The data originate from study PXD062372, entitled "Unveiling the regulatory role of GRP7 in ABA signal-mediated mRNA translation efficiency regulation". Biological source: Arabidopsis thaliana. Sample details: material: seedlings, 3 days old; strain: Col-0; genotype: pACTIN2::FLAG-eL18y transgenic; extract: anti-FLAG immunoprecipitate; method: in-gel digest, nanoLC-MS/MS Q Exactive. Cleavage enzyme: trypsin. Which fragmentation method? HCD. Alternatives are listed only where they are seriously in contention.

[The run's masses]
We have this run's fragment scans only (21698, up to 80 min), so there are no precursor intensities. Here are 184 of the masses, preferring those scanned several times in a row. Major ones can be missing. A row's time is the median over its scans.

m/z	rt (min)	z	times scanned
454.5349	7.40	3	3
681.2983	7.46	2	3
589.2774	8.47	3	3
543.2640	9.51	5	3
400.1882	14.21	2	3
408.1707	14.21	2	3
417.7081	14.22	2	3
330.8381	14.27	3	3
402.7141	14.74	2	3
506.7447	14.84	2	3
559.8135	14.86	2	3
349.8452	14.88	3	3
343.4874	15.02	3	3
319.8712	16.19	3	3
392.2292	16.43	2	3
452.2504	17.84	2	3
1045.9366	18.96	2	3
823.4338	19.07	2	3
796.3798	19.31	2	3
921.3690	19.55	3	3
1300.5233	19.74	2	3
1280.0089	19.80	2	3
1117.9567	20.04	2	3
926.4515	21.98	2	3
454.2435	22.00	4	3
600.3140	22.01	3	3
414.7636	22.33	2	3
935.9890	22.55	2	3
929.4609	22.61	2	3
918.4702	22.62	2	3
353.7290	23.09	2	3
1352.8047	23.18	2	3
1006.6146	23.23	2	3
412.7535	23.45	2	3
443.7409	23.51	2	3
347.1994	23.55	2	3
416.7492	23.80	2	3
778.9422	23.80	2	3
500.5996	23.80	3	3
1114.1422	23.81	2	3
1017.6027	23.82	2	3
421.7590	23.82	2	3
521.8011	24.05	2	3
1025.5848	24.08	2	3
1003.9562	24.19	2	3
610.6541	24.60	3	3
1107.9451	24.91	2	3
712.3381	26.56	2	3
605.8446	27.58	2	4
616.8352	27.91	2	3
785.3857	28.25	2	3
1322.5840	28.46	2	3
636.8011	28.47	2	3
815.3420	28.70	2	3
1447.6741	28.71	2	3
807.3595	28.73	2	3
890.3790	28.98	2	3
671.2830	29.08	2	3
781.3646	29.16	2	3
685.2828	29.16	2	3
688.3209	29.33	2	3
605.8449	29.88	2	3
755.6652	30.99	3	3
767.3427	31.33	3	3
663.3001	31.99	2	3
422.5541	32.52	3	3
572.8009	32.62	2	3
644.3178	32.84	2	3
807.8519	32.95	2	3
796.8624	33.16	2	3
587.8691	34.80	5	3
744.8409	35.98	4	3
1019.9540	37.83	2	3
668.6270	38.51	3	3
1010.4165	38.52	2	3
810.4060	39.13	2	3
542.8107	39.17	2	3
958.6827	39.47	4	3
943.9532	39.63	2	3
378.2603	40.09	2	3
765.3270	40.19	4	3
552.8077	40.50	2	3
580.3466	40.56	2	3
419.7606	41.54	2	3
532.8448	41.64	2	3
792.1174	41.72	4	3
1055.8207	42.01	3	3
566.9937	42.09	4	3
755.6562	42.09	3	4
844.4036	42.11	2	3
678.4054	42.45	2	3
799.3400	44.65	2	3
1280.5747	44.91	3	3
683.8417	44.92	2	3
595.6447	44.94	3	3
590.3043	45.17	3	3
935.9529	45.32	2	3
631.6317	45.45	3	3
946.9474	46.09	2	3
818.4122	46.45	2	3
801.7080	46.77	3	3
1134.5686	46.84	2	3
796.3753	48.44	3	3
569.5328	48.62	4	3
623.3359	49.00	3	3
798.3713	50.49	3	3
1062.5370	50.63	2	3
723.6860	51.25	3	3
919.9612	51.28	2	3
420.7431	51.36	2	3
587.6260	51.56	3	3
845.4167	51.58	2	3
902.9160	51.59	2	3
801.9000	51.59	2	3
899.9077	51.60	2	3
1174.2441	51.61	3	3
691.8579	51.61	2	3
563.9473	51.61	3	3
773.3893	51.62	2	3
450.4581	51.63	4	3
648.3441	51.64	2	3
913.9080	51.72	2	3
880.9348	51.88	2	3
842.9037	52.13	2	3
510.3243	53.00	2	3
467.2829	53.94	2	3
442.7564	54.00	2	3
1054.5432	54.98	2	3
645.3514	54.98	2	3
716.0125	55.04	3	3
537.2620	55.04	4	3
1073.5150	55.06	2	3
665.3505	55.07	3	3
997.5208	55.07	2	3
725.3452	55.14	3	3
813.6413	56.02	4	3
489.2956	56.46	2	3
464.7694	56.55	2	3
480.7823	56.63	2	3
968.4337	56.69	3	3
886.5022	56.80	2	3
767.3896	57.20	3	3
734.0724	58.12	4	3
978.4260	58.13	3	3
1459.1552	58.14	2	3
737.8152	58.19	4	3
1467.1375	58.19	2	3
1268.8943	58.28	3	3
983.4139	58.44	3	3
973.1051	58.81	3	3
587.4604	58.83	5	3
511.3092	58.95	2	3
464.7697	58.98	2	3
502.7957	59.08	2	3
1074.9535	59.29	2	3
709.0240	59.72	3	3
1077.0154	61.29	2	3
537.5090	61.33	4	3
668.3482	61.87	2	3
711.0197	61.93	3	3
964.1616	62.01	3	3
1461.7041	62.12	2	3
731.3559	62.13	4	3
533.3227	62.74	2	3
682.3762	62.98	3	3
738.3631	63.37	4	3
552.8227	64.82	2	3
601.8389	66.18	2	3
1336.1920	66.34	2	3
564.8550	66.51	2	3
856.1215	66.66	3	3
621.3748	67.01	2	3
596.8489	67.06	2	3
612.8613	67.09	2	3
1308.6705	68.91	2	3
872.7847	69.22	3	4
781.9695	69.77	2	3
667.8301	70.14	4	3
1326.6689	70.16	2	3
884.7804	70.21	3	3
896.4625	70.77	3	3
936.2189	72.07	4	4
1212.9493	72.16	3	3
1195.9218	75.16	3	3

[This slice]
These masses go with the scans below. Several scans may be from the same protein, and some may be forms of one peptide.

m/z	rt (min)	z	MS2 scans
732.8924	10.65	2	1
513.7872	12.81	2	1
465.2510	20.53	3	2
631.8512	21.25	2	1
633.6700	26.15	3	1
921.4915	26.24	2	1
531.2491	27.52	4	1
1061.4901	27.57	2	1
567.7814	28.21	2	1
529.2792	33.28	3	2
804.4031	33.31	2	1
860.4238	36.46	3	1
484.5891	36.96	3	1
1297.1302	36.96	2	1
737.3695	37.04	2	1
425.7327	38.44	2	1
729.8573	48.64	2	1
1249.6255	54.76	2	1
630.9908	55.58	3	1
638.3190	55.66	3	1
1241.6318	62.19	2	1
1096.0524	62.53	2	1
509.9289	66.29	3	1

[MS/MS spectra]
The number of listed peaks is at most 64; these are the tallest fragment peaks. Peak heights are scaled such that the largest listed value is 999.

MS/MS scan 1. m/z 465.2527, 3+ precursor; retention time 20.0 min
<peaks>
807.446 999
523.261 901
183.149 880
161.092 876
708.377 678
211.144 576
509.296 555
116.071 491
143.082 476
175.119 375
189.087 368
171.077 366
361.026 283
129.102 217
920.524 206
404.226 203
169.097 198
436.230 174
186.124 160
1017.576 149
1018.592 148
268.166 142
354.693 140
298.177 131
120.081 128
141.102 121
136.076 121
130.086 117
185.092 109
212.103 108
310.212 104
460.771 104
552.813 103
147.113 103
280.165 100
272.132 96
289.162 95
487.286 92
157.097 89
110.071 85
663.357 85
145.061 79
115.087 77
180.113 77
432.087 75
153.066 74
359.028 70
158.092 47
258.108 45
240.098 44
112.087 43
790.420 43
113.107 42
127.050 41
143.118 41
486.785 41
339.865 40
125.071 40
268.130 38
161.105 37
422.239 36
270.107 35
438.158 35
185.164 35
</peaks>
First choice: TSTSPIVK(+57.02)SFNR
Confidence: 90%
Peak identities:
  112.09 imm. R-NH3
  120.08 imm. F
  157.10 int(SP-CO)
  158.09 y1-NH3
  161.09 a2
  171.08 b2-H2O
  175.12 y1
  183.15 int(PI-CO)
  185.09 int(SP)
  189.09 b2
  211.14 int(PI)
  272.13 y2-NH3
  280.17 int(SPI-H2O)
  289.16 y2
  298.18 int(SPI)
  310.21 int(PIV)
  354.69 y5++
  404.23 y6++
  436.23 y3
  460.77 y7++
  509.30 y8++
  523.26 y4
  552.81 y9++
  708.38 y5
  790.42 y6-NH3
  807.45 y6
  920.52 y7
  1017.58 y8

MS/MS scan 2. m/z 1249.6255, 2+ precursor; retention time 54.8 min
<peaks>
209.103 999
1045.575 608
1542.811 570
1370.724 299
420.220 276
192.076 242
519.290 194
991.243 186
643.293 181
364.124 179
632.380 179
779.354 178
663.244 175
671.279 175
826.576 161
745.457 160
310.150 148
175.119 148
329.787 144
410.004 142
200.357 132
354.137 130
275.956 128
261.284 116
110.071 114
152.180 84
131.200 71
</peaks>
First choice: AHTDM(+15.99)VTAIATPIDNADIIVSASR
Confidence: 90%
Protein: Small ribosomal subunit protein RACK1z (RACK1A, O24456)
Peak identities:
  110.07 imm. H
  175.12 y1
  209.10 b2
  310.15 b3
  420.22 y4
  519.29 y5
  632.38 y6
  671.28 b6
  745.46 y7
  1045.58 y10
  1370.72 y13
  1542.81 y15

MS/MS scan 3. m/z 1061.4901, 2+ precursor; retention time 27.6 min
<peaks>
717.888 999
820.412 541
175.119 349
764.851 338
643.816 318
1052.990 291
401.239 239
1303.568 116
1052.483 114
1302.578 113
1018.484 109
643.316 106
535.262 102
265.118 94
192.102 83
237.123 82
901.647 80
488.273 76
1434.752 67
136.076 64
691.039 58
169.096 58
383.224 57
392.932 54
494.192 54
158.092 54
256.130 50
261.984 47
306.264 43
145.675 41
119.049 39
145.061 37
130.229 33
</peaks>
First choice: YTISEGGEGHRDWVSC(+71.04)VR
Confidence: 40%
Competing matches: something unlisted 60%
Protein: Small ribosomal subunit protein RACK1z (RACK1A, O24456), if the peptide is right
Peak identities:
  136.08 imm. Y
  158.09 y1-NH3
  175.12 y1
  237.12 a2
  265.12 b2
  535.26 y4
  643.32 y10++
  764.85 y13++
  820.41 y6
  1052.48 precursor-H2O++
  1052.99 precursor-NH3++
  1302.58 b12

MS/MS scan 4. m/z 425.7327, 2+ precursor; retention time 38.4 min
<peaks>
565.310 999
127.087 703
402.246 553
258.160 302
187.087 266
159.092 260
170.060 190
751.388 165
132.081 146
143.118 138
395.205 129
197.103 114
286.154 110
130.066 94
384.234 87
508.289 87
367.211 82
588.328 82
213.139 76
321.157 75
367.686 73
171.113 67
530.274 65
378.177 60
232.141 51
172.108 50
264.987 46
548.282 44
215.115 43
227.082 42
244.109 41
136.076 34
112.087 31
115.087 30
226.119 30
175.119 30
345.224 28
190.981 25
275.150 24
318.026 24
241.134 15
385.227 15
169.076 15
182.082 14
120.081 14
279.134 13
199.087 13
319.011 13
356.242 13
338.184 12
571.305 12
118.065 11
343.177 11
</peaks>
First choice: VWGIGRY
Confidence: 99%
Protein: Small ribosomal subunit protein RACK1z (RACK1A, O24456) (or a close relative)
Peak identities:
  112.09 imm. R-NH3
  136.08 imm. Y
  143.12 int(GI-CO)
  159.09 imm. W
  171.11 int(GI)
  182.08 y1
  244.11 int(WG)
  258.16 a2
  286.15 b2
  321.16 y2-NH3
  338.18 y2
  343.18 b3
  367.69 y6-NH3++
  378.18 y3-NH3
  384.23 int(GIGR)
  395.21 y3
  508.29 y4
  548.28 y5-NH3
  565.31 y5
  751.39 y6

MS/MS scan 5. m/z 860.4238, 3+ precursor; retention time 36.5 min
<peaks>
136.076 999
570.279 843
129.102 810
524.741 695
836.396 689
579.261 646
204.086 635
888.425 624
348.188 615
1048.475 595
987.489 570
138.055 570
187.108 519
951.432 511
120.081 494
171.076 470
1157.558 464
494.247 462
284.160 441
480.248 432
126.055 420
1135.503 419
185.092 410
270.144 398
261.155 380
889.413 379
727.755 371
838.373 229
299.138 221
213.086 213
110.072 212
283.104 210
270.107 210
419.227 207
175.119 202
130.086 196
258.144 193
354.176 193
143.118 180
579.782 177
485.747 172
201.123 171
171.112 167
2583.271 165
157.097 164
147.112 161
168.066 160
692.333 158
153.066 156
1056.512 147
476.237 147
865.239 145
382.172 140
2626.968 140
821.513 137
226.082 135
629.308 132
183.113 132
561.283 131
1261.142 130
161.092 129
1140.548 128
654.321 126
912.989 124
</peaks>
First choice: STLAGHTGYVSTVAVSPDGSLC(+57.02)ASGGK
Confidence: 90%
Protein: Small ribosomal subunit protein RACK1z (RACK1A, O24456)
Peak identities:
  110.07 imm. H
  129.10 y1-H2O
  130.09 y1-NH3
  136.08 imm. Y
  143.12 int(VA-CO)
  147.11 y1
  157.10 int(SP-CO)
  161.09 a2
  171.08 b2-H2O
  171.11 int(VA)
  183.11 int(TV-H2O)
  185.09 int(SP)
  187.11 y2-NH3
  201.12 int(TV)
  213.09 int(PD)
  258.14 int(AVS)
  261.16 y3
  270.11 int(PDG)
  284.16 b3-H2O
  348.19 y4
  354.18 b8-H2O++
  419.23 y5
  494.25 b10++
  524.74 y11++
  579.26 y6
  692.33 y7
  836.40 y9
  888.43 b9
  951.43 y10
  987.49 b10
  1048.48 y11
  1056.51 b11-H2O
  1135.50 y12
  1157.56 b12-H2O

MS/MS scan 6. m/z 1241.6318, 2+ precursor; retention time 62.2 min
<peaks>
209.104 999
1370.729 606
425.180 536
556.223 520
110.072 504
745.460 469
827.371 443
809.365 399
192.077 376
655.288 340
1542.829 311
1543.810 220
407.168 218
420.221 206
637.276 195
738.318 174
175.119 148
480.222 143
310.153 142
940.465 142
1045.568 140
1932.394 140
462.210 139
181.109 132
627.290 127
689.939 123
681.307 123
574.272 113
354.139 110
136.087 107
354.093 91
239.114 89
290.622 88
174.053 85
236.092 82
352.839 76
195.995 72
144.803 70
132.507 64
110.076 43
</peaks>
Against scan 2, the neutral mass is about 15.99 Da lighter. Shared peaks include scan 2's b2, b3, y1, y4, y7, y10, y13 and y15. Moved by the same mass: that scan's b6 to 655.29.
First choice: AHTDMVTAIATPIDNADIIVSASR
Confidence: 99%
Protein: Small ribosomal subunit protein RACK1z (RACK1A, O24456)
Peak identities:
  110.07 imm. H
  175.12 y1
  181.11 a2
  209.10 b2
  239.11 int(HT)
  310.15 b3
  354.14 int(HTD)
  407.17 b4-H2O
  420.22 y4
  425.18 b4
  556.22 b5
  627.29 a6
  637.28 b6-H2O
  655.29 b6
  738.32 b7-H2O
  745.46 y7
  809.37 b8-H2O
  827.37 b8
  940.47 b9
  1045.57 y10
  1370.73 y13
  1542.83 y15

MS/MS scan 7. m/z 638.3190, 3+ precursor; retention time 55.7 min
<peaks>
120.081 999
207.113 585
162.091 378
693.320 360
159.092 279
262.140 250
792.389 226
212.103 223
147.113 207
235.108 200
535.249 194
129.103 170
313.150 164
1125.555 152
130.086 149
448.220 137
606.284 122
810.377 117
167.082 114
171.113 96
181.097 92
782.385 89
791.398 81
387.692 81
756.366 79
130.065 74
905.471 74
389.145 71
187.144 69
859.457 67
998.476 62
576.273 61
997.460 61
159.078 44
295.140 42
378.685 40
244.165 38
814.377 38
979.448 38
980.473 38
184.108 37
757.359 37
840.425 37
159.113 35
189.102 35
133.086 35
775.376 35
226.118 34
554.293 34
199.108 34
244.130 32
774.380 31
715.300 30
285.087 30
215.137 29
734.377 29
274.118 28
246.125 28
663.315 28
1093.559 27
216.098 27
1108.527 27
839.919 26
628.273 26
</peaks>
First choice: no reliable match

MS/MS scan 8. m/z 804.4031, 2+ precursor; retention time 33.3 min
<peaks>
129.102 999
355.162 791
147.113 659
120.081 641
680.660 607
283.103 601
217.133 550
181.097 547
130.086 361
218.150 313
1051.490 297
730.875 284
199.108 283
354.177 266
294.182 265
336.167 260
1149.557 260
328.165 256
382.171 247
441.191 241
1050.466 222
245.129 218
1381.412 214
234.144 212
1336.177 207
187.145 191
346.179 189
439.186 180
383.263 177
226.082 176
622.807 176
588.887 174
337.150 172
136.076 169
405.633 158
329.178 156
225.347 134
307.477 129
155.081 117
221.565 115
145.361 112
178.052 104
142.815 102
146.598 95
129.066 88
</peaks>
First choice: FPTLVSHQESLEAK with a sodium ion in place of a proton (+21.982 Da) (unlocalised)
Confidence: 90%
Protein: Large ribosomal subunit protein uL1y (RPL10AB, P59230)
Peak identities:
  120.08 imm. F
  129.10 y1-H2O
  130.09 y1-NH3
  147.11 y1
  217.13 a2
  218.15 y2
  245.13 b2
  328.17 b3-H2O
  329.18 y3-H2O
  346.18 b3
  622.81 b11-NH3++
  730.88 y13++
  1149.56 y10

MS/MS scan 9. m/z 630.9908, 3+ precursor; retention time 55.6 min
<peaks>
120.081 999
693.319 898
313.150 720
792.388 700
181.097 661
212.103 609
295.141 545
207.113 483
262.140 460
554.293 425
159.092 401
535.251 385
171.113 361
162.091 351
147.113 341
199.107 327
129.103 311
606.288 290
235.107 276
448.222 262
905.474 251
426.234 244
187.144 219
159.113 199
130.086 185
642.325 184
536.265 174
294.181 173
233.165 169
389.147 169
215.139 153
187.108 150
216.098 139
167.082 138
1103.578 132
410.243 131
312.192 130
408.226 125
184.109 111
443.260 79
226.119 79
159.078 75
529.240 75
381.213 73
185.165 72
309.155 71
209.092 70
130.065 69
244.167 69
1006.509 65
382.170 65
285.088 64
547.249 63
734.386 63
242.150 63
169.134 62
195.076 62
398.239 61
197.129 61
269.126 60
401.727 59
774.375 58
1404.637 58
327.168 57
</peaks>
First choice: FSPNTLQPTIVSASWDK
Confidence: 99%
Protein: Small ribosomal subunit protein RACK1z (RACK1A, O24456)
Peak identities:
  120.08 imm. F
  129.10 y1-H2O
  130.09 y1-NH3
  147.11 y1
  159.08 int(SA)
  159.09 imm. W
  159.11 int(VS-CO)
  171.11 int(PT-CO)
  181.10 int(PT-H2O)
  184.11 int(PN-CO)
  187.11 int(VS)
  187.14 int(TL-CO)
  197.13 int(TL-H2O)
  199.11 int(PT)
  207.11 a2
  212.10 int(PN)
  215.14 int(TL)
  216.10 y3-NH3++
  226.12 int(QP)
  235.11 b2
  242.15 int(LQ)
  262.14 y2
  294.18 int(PTI-H2O)
  295.14 int(PNT-H2O)
  309.16 int(QPT-H2O)
  312.19 int(PTI)
  313.15 int(PNT)
  327.17 int(QPT)
  389.15 int(SWD)
  426.23 int(PNTL)
  448.22 y3
  529.24 b5-H2O
  535.25 y4
  547.25 b5
  554.29 int(PNTLQ)
  606.29 y5
  642.33 b6-H2O
  693.32 y6
  774.38 y7-H2O
  792.39 y7
  905.47 y8
  1006.51 y9
  1103.58 y10

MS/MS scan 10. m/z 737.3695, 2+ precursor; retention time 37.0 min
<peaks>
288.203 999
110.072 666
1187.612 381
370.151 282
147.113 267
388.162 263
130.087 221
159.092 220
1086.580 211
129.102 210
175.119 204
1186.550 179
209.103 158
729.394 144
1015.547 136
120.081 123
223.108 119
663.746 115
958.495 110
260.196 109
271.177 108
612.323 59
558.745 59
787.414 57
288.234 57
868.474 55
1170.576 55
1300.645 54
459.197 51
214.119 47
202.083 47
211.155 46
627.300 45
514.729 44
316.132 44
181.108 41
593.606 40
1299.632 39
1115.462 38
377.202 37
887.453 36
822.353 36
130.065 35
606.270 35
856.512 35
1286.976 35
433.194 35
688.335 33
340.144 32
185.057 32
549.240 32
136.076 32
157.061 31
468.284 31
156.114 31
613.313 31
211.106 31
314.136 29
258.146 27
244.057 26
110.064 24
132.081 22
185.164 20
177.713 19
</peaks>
First choice: SYHAFLASESVIK, carrying a sodium ion in place of a proton (+21.982 Da) at an undetermined site
Confidence: 90%
Protein: Large ribosomal subunit protein uL1y (RPL10AB, P59230)
Peak identities:
  110.07 imm. H
  120.08 imm. F
  129.10 y1-H2O
  130.09 y1-NH3
  136.08 imm. Y
  147.11 y1
  223.11 a2
  260.20 y2
  370.15 b3-H2O
  388.16 b3
  459.20 b4
  514.73 b9++
  549.24 b10-H2O++
  606.27 b5
  612.32 y11++
  868.47 y8
  1015.55 y9
  1086.58 y10
  1115.46 b10

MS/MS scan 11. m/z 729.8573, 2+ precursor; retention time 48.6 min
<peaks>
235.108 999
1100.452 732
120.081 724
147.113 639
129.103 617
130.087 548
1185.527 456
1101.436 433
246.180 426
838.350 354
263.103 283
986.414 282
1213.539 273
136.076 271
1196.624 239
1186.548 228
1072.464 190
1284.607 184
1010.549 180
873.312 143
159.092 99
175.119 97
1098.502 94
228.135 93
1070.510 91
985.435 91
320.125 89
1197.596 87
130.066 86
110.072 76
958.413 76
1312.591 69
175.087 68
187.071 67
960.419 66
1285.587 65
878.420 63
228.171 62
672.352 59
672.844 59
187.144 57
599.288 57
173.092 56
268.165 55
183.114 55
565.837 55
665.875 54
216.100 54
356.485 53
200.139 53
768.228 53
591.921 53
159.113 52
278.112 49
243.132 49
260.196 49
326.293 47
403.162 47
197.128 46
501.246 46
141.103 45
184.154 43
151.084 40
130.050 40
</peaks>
First choice: DFGEETTALNIVK, carrying a sodium ion in place of a proton (+21.982 Da) at an undetermined site
Confidence: 90%
Protein: Small ribosomal subunit protein eS12y (RPS12C, Q9SKZ3)
Peak identities:
  120.08 imm. F
  129.10 y1-H2O
  130.09 y1-NH3
  147.11 y1
  173.09 int(TA)
  187.07 int(GE)
  200.14 int(LN-CO)
  228.14 int(LN)
  228.17 y2-H2O
  235.11 a2
  246.18 y2
  263.10 b2
  320.13 b3
  672.35 y12++
  873.31 b8
  958.41 a9
  986.41 b9
  1010.55 y9
  1072.46 a10
  1100.45 b10
  1196.62 y11
  1213.54 b11
  1284.61 a12
  1312.59 b12

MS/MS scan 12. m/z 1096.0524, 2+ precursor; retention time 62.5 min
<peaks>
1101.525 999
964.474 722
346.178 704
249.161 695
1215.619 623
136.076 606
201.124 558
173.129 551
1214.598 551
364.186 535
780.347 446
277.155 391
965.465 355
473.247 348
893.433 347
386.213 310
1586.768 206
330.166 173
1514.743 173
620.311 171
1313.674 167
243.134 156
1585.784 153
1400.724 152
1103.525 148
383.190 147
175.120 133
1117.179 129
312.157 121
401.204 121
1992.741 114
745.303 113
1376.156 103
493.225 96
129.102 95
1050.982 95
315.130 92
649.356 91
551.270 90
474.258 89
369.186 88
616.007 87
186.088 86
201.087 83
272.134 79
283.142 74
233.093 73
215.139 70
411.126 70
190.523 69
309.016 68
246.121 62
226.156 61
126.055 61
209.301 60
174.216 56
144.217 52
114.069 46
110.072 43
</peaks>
First choice: LYSLEANSVIHALC(+57.02)FSPNR
Confidence: 99%
Protein: Small ribosomal subunit protein RACK1z (RACK1A, O24456)
Peak identities:
  110.07 imm. H
  136.08 imm. Y
  173.13 int(SL-CO)
  175.12 y1
  186.09 int(AN)
  201.09 int(EA)
  201.12 int(SL)
  215.14 int(LE-CO)
  243.13 int(LE)
  249.16 a2
  272.13 y2-NH3
  277.16 b2
  312.16 int(SLE-H2O)
  315.13 int(EAN)
  330.17 int(SLE)
  346.18 b3-H2O
  364.19 b3
  369.19 y3-NH3
  386.21 y3
  401.20 int(SLEA)
  473.25 y4
  551.27 y9++
  620.31 y5
  780.35 y6
  893.43 y7
  964.47 y8
  1101.53 y9
  1214.60 y10
  1313.67 y11
  1400.72 y12
  1514.74 y13
  1585.78 y14

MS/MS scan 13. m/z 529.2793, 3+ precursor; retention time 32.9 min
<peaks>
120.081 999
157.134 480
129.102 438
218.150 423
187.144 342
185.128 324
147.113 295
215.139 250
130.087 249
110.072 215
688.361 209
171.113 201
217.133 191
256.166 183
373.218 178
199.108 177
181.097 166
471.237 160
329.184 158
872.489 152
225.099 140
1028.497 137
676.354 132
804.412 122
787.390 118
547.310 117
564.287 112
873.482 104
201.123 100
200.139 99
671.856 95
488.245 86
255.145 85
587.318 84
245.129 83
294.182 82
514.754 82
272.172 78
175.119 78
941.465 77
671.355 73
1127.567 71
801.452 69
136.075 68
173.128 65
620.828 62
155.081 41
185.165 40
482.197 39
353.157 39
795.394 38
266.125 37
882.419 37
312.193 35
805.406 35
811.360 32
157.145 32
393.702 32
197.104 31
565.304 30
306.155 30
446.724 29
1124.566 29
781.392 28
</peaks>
Compared with scan 8, the neutral mass is about 21.98 Da lighter. Recurring here: that scan's b2, y1 and y2. Moved by the same mass: scan 8's y10 to 1127.57.
First choice: FPTLVSHQESLEAK
Confidence: 99%
Protein: Large ribosomal subunit protein uL1y (RPL10AB, P59230)
Peak identities:
  110.07 imm. H
  120.08 imm. F
  129.10 y1-H2O
  130.09 y1-NH3
  147.11 y1
  171.11 int(PT-CO)
  181.10 int(PT-H2O)
  187.14 int(TL-CO)
  197.10 int(SH-CO)
  199.11 int(PT)
  200.14 y2-H2O
  201.12 y2-NH3
  215.14 int(TL)
  217.13 a2
  218.15 y2
  225.10 int(SH)
  245.13 b2
  266.13 int(HQ)
  294.18 int(PTL-H2O)
  312.19 int(PTL)
  329.18 y3-H2O
  353.16 int(SHQ)
  393.70 y7-H2O++
  471.24 y8++
  482.20 int(SHQE)
  514.75 y9++
  547.31 y5
  564.29 y10++
  620.83 y11++
  671.36 y12++
  671.86 y12++ iso1
  676.35 y6
  787.39 y7-NH3
  804.41 y7
  941.47 y8
  1028.50 y9
  1127.57 y10

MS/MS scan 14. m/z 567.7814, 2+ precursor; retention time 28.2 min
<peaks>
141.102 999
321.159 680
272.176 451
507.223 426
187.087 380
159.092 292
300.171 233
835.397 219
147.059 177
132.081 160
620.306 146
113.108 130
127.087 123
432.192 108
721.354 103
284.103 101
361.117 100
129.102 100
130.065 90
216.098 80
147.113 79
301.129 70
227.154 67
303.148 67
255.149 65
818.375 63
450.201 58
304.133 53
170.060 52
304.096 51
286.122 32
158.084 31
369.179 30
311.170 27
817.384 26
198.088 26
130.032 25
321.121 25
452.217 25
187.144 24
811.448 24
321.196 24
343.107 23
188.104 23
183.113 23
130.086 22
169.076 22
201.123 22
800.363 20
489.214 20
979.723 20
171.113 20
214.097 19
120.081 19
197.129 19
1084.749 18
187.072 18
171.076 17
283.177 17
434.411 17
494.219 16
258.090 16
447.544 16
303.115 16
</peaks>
First choice: LWNTLGEC(+71.04)K
Confidence: 90%
Protein: Small ribosomal subunit protein RACK1z (RACK1A, O24456) (or a close relative)
Peak identities:
  129.10 y1-H2O
  130.09 y1-NH3
  147.11 y1
  159.09 imm. W
  171.11 int(LG)
  187.07 int(GE)
  188.10 int(NT-CO)
  198.09 int(NT-H2O)
  216.10 int(NT)
  272.18 a2
  300.17 b2
  301.13 int(WN)
  303.15 y2-H2O
  304.10 int(EC(+71.04))
  304.13 y2-NH3
  321.16 y2
  343.11 int(GEC(+71.04)-H2O)
  361.12 int(GEC(+71.04))
  432.19 y3-H2O
  450.20 y3
  489.21 y4-H2O
  507.22 y4
  620.31 y5
  721.35 y6
  817.38 y7-H2O
  818.38 y7-NH3
  835.40 y7

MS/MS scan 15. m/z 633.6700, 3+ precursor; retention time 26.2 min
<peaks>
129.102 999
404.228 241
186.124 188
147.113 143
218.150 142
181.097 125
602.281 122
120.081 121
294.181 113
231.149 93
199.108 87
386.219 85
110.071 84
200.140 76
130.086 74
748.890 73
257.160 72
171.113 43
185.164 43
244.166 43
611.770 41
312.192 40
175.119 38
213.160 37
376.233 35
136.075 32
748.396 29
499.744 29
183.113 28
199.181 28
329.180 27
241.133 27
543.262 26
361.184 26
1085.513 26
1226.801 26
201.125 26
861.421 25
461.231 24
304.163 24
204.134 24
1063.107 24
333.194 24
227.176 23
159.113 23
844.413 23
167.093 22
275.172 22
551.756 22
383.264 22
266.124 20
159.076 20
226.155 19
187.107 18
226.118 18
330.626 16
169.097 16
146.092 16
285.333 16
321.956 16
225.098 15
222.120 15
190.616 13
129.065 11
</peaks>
First choice: AGKFPTLVSHQE(+57.02)SLEAK
Confidence: 55%
Competing matches: AGKFPTLVSHQESLE(+57.02)AK 10%; AGKFPTLVSH(+57.02)QESLEAK 5%; something unlisted 30%
The doubt is over which residue is modified.
Protein: Large ribosomal subunit protein uL1y (RPL10AB, P59230), if the peptide is right
Peak identities (top candidate):
  110.07 imm. H
  120.08 b3-H2O++
  129.07 b2
  129.10 y1-H2O
  130.09 y1-NH3
  147.11 y1
  200.14 y2-H2O
  201.13 y2-NH3
  218.15 y2
  257.16 b3
  294.18 int(PTL-H2O)
  312.19 int(PTL)
  329.18 y3-H2O
  333.19 int(GKF)
  376.23 a4
  386.22 b4-H2O
  404.23 b4
  499.74 y8++
  543.26 y9++
  748.40 y13++
  844.41 y7-NH3
  861.42 y7
  1085.51 y9

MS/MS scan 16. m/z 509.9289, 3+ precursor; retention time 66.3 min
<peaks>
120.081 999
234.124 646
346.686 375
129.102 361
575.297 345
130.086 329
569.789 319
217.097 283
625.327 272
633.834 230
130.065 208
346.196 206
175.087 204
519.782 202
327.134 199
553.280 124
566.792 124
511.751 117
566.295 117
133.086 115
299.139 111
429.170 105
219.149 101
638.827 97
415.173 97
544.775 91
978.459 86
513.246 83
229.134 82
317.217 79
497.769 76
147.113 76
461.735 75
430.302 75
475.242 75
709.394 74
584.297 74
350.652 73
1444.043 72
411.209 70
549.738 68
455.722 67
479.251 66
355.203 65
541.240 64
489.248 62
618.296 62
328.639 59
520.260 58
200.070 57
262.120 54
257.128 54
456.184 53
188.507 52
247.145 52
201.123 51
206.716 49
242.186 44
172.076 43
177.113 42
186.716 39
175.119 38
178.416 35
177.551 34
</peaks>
First choice: none found

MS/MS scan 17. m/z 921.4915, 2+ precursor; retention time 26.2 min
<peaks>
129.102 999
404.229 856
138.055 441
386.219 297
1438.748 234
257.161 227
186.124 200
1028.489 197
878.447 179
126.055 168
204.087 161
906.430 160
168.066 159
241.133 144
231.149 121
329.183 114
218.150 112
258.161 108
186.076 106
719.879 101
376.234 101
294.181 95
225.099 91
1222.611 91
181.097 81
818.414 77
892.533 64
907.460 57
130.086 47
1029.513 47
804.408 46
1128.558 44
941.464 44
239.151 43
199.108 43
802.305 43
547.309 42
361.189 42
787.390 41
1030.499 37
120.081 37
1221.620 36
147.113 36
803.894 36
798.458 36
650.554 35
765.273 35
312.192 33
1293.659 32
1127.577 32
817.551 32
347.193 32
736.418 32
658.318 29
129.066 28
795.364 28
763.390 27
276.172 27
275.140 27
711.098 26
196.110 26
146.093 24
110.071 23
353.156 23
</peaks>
Compared with scan 13, this peptide measures about 256.15 Da heavier. Shared peaks include scan 13's y1, y2, y5, y7, y8, y9 and y10.
First choice: AGKFPTLVSHQESLEAK
Confidence: 99%
Protein: Large ribosomal subunit protein uL1y (RPL10AB, P59230)
Peak identities:
  110.07 imm. H
  120.08 imm. F
  129.07 b2
  129.10 y1-H2O
  130.09 y1-NH3
  147.11 y1
  218.15 y2
  239.15 b3-H2O
  257.16 b3
  294.18 int(PTL-H2O)
  312.19 int(PTL)
  329.18 y3-H2O
  347.19 y3
  353.16 int(SHQ)
  376.23 a4
  386.22 b4-H2O
  404.23 b4
  547.31 y5
  719.88 y13++
  787.39 y7-NH3
  804.41 y7
  941.46 y8
  1028.49 y9
  1127.58 y10
  1438.75 y13

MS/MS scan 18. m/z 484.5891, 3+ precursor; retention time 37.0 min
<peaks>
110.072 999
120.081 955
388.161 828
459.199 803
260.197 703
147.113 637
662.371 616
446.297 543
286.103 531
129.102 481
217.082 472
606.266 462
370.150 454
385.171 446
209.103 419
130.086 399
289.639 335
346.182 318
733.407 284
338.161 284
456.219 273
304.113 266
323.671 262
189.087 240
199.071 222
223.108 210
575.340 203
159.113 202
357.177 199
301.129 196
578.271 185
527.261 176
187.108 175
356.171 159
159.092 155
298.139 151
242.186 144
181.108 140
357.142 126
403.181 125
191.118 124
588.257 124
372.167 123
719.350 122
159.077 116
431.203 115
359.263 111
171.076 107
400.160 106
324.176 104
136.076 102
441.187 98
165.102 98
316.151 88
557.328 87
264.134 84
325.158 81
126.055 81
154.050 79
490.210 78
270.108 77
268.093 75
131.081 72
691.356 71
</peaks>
Relative to scan 10, the neutral mass is about 21.98 Da lighter. Recurring here: that scan's b3, b4, b5, y1 and y2.
First choice: SYHAFLASESVIK
Confidence: 99%
Protein: Large ribosomal subunit protein uL1y (RPL10AB, P59230)
Peak identities:
  110.07 imm. H
  120.08 imm. F
  129.10 y1-H2O
  130.09 y1-NH3
  131.08 int(AS-CO)
  136.08 imm. Y
  147.11 y1
  159.08 int(AS)
  159.11 int(SV-CO)
  181.11 int(HA-CO)
  187.11 int(SV)
  189.09 int(SE-CO)
  199.07 int(SE-H2O)
  209.10 int(HA)
  217.08 int(SE)
  223.11 a2
  242.19 y2-H2O
  260.20 y2
  286.10 int(SES-H2O)
  298.14 int(ESV-H2O)
  301.13 int(YH)
  304.11 int(SES)
  316.15 int(ESV)
  356.17 int(HAF)
  359.26 y3
  370.15 b3-H2O
  372.17 int(YHA)
  388.16 b3
  403.18 int(SESV)
  431.20 a4
  441.19 b4-H2O
  446.30 y4
  459.20 b4
  557.33 y5-H2O
  575.34 y5
  578.27 a5
  588.26 b5-H2O
  606.27 b5
  662.37 y6
  691.36 a6
  719.35 b6
  733.41 y7

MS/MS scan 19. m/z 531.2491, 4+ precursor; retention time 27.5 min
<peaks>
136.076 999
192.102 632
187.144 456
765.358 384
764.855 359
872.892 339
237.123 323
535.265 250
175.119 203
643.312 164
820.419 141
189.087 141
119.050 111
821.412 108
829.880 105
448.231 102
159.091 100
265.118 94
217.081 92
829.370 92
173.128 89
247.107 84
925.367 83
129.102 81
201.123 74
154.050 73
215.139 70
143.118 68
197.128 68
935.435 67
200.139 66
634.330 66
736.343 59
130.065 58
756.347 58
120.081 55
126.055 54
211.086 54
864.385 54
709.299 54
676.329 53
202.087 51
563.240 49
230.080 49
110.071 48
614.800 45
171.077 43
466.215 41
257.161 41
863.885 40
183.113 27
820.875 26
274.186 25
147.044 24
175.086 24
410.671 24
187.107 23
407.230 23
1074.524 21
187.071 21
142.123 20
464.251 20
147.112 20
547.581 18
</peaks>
First choice: YTISEGGEGHRDWVSC(+71.04)VR
Confidence: 90%
Protein: Small ribosomal subunit protein RACK1z (RACK1A, O24456)
Peak identities:
  110.07 imm. H
  136.08 imm. Y
  159.09 imm. W
  173.13 int(IS-CO)
  175.12 y1
  183.11 int(IS-H2O)
  187.07 int(EG)
  187.11 int(VS)
  187.14 int(TI-CO)
  189.09 int(SE-CO)
  197.13 int(TI-H2O)
  201.12 int(IS)
  215.14 int(TI)
  217.08 int(SE)
  237.12 a2
  247.11 b2-H2O
  257.16 y2-NH3
  265.12 b2
  274.19 y2
  448.23 y3
  466.22 int(GHRD)
  535.27 y4
  614.80 y9++
  634.33 y5
  643.31 y10++
  736.34 y12++
  756.35 y13-NH3++
  764.86 y13++
  765.36 y13++ iso1
  820.42 y6
  829.37 y14++
  829.88 y14++ iso1
  863.89 y15-H2O++
  864.39 y15-NH3++
  872.89 y15++
  935.44 y7
  1074.52 y8-NH3

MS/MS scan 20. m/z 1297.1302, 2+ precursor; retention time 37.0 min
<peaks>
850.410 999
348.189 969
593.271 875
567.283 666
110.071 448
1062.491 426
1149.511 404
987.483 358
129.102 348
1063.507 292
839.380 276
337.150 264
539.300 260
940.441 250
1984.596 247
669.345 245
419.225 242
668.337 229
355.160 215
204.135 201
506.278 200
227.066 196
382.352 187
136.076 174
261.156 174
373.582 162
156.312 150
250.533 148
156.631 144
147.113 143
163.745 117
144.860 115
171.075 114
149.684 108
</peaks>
First choice: STLAGHTGYVSTVAVSPDGSLC(+71.04)ASGGK
Confidence: 40%
Competing matches: something unlisted 60%
Protein: Small ribosomal subunit protein RACK1z (RACK1A, O24456), if the peptide is right
Peak identities:
  110.07 imm. H
  129.10 y1-H2O
  136.08 imm. Y
  147.11 y1
  171.08 b2-H2O
  204.14 y2
  261.16 y3
  348.19 y4
  419.23 y5
  567.28 b6
  593.27 y6
  668.34 b7
  850.41 y9
  987.48 b10
  1062.49 y11
  1149.51 y12

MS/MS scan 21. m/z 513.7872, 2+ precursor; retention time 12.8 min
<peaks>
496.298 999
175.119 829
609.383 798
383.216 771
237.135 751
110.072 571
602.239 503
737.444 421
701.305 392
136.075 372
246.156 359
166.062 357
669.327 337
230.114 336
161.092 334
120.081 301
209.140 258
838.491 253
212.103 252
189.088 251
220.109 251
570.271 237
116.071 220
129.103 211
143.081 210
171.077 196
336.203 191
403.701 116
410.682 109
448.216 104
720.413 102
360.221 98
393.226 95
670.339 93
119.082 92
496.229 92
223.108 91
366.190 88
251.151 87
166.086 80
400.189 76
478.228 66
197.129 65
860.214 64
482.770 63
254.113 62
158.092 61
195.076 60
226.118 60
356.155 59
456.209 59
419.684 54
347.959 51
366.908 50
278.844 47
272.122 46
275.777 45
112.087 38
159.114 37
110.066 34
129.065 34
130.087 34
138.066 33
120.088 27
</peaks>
First choice: TSTQLLHAR
Confidence: 99%
Protein: Annexin D1 (ANN1, Q9SYT0)
Peak identities:
  110.07 imm. H
  112.09 imm. R-NH3
  158.09 y1-NH3
  161.09 a2
  171.08 b2-H2O
  175.12 y1
  189.09 b2
  212.10 int(TQ-H2O)
  230.11 int(TQ)
  246.16 y2
  251.15 int(LH)
  272.12 b3-H2O
  366.19 y3-NH3
  383.22 y3
  496.30 y4
  609.38 y5
  720.41 y6-NH3
  737.44 y6
  838.49 y7

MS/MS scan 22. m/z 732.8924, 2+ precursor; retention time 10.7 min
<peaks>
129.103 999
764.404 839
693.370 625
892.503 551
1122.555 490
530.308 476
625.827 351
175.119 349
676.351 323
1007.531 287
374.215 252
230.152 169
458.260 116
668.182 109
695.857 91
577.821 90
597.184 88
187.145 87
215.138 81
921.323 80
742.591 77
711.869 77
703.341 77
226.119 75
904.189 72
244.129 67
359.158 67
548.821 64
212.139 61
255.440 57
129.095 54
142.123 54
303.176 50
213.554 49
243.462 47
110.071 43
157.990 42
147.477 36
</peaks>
First choice: LTKDDKAYGVAQR
Confidence: 99%
Protein: Small ribosomal subunit protein RACK1z (RACK1A, O24456)
Peak identities:
  175.12 y1
  187.15 a2
  212.14 int(TK-H2O)
  215.14 b2
  230.15 int(TK)
  244.13 int(KD)
  303.18 y2
  359.16 int(KDD)
  374.22 y3
  458.26 b4
  530.31 y5
  625.83 y11++
  676.35 y12++
  693.37 y6
  764.40 y7
  892.50 y8
  1007.53 y9
  1122.56 y10

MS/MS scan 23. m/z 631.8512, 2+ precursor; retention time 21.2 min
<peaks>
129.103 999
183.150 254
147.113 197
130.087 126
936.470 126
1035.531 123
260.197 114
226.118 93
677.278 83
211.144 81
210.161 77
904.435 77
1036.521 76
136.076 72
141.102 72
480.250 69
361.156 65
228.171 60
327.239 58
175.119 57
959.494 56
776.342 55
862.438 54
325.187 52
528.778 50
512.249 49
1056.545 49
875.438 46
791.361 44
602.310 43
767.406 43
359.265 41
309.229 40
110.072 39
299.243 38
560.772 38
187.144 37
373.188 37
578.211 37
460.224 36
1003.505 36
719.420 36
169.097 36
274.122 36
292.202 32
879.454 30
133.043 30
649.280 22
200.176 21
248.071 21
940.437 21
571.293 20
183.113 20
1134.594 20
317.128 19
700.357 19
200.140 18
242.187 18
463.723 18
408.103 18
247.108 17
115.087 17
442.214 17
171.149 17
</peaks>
First choice: KVVGC(+57.02)SC(+57.02)LVIK
Confidence: 99%
Protein: Small ribosomal subunit protein eS12y (RPS12C, Q9SKZ3)
Peak identities:
  129.10 y1-H2O
  130.09 y1-NH3
  133.04 imm. C(cam)
  147.11 y1
  200.18 a2
  210.16 b2-H2O
  211.14 b2-NH3
  228.17 b2
  242.19 y2-H2O
  260.20 y2
  299.24 a3
  309.23 b3-H2O
  317.13 int(VGC(+57.02))
  327.24 b3
  359.27 y3
  361.16 int(SC(+57.02)L)
  373.19 int(C(+57.02)LV)
  408.10 int(C(+57.02)SC(+57.02))
  460.22 y8-NH3++
  719.42 y6
  791.36 b7
  879.45 y7
  904.44 b8
  936.47 y8
  1003.51 b9
  1035.53 y9
  1134.59 y10

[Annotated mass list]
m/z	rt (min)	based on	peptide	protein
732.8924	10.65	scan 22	LTKDDKAYGVAQR	RACK1A
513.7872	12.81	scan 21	TSTQLLHAR	ANN1
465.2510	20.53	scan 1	TSTSPIVK(+57.02)SFNR	-
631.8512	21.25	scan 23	KVVGC(+57.02)SC(+57.02)LVIK	RPS12C
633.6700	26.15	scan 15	AGKFPTLVSHQE(+57.02)SLEAK (uncertain)	RPL10AB, if the peptide is right
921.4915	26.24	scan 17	AGKFPTLVSHQESLEAK	RPL10AB
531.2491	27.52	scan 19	YTISEGGEGHRDWVSC(+71.04)VR	RACK1A
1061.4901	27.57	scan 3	YTISEGGEGHRDWVSC(+71.04)VR (only a guess)	RACK1A, if the peptide is right
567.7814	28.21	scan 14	LWNTLGEC(+71.04)K	RACK1A (or a close relative)
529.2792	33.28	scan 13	FPTLVSHQESLEAK	RPL10AB
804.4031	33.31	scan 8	FPTLVSHQESLEAK + a sodium ion in place of a proton (+21.982 Da) (site open)	RPL10AB
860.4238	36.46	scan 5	STLAGHTGYVSTVAVSPDGSLC(+57.02)ASGGK	RACK1A
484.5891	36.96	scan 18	SYHAFLASESVIK	RPL10AB
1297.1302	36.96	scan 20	STLAGHTGYVSTVAVSPDGSLC(+71.04)ASGGK (only a guess)	RACK1A, if the peptide is right
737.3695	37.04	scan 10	SYHAFLASESVIK, carrying a sodium ion in place of a proton (+21.982 Da) at an undetermined site	RPL10AB
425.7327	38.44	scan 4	VWGIGRY	RACK1A (or a close relative)
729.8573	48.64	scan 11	DFGEETTALNIVK and a sodium ion in place of a proton (+21.982 Da), position not fixed by the fragments	RPS12C
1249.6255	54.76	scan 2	AHTDM(+15.99)VTAIATPIDNADIIVSASR	RACK1A
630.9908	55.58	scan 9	FSPNTLQPTIVSASWDK	RACK1A
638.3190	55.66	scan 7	unassigned	-
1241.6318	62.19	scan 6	AHTDMVTAIATPIDNADIIVSASR	RACK1A
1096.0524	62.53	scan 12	LYSLEANSVIHALC(+57.02)FSPNR	RACK1A
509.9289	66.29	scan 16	unassigned	-

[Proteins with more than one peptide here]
- Scans 2, 4, 5, 6, 9, 12, 14, 19 and 22: 8 peptides of Small ribosomal subunit protein RACK1z (RACK1A, O24456). These scans cover residues 13-36, 45-57, 131-174, 188-214, 229-247 and 321-327 of its 327 residues. 2 of the peptides could also come from a close relative. Scans 3 and 20 may belong here too.
- Scans 8, 10, 13, 17 and 18: 3 peptides of Large ribosomal subunit protein uL1y (RPL10AB, P59230). These scans cover residues 105-117 and 130-146 of its 216 residues. Scan 15 may belong here too.
- Scans 11 and 23: 2 peptides of Small ribosomal subunit protein eS12y (RPS12C, Q9SKZ3). These scans cover residues 115-138 of its 144 residues.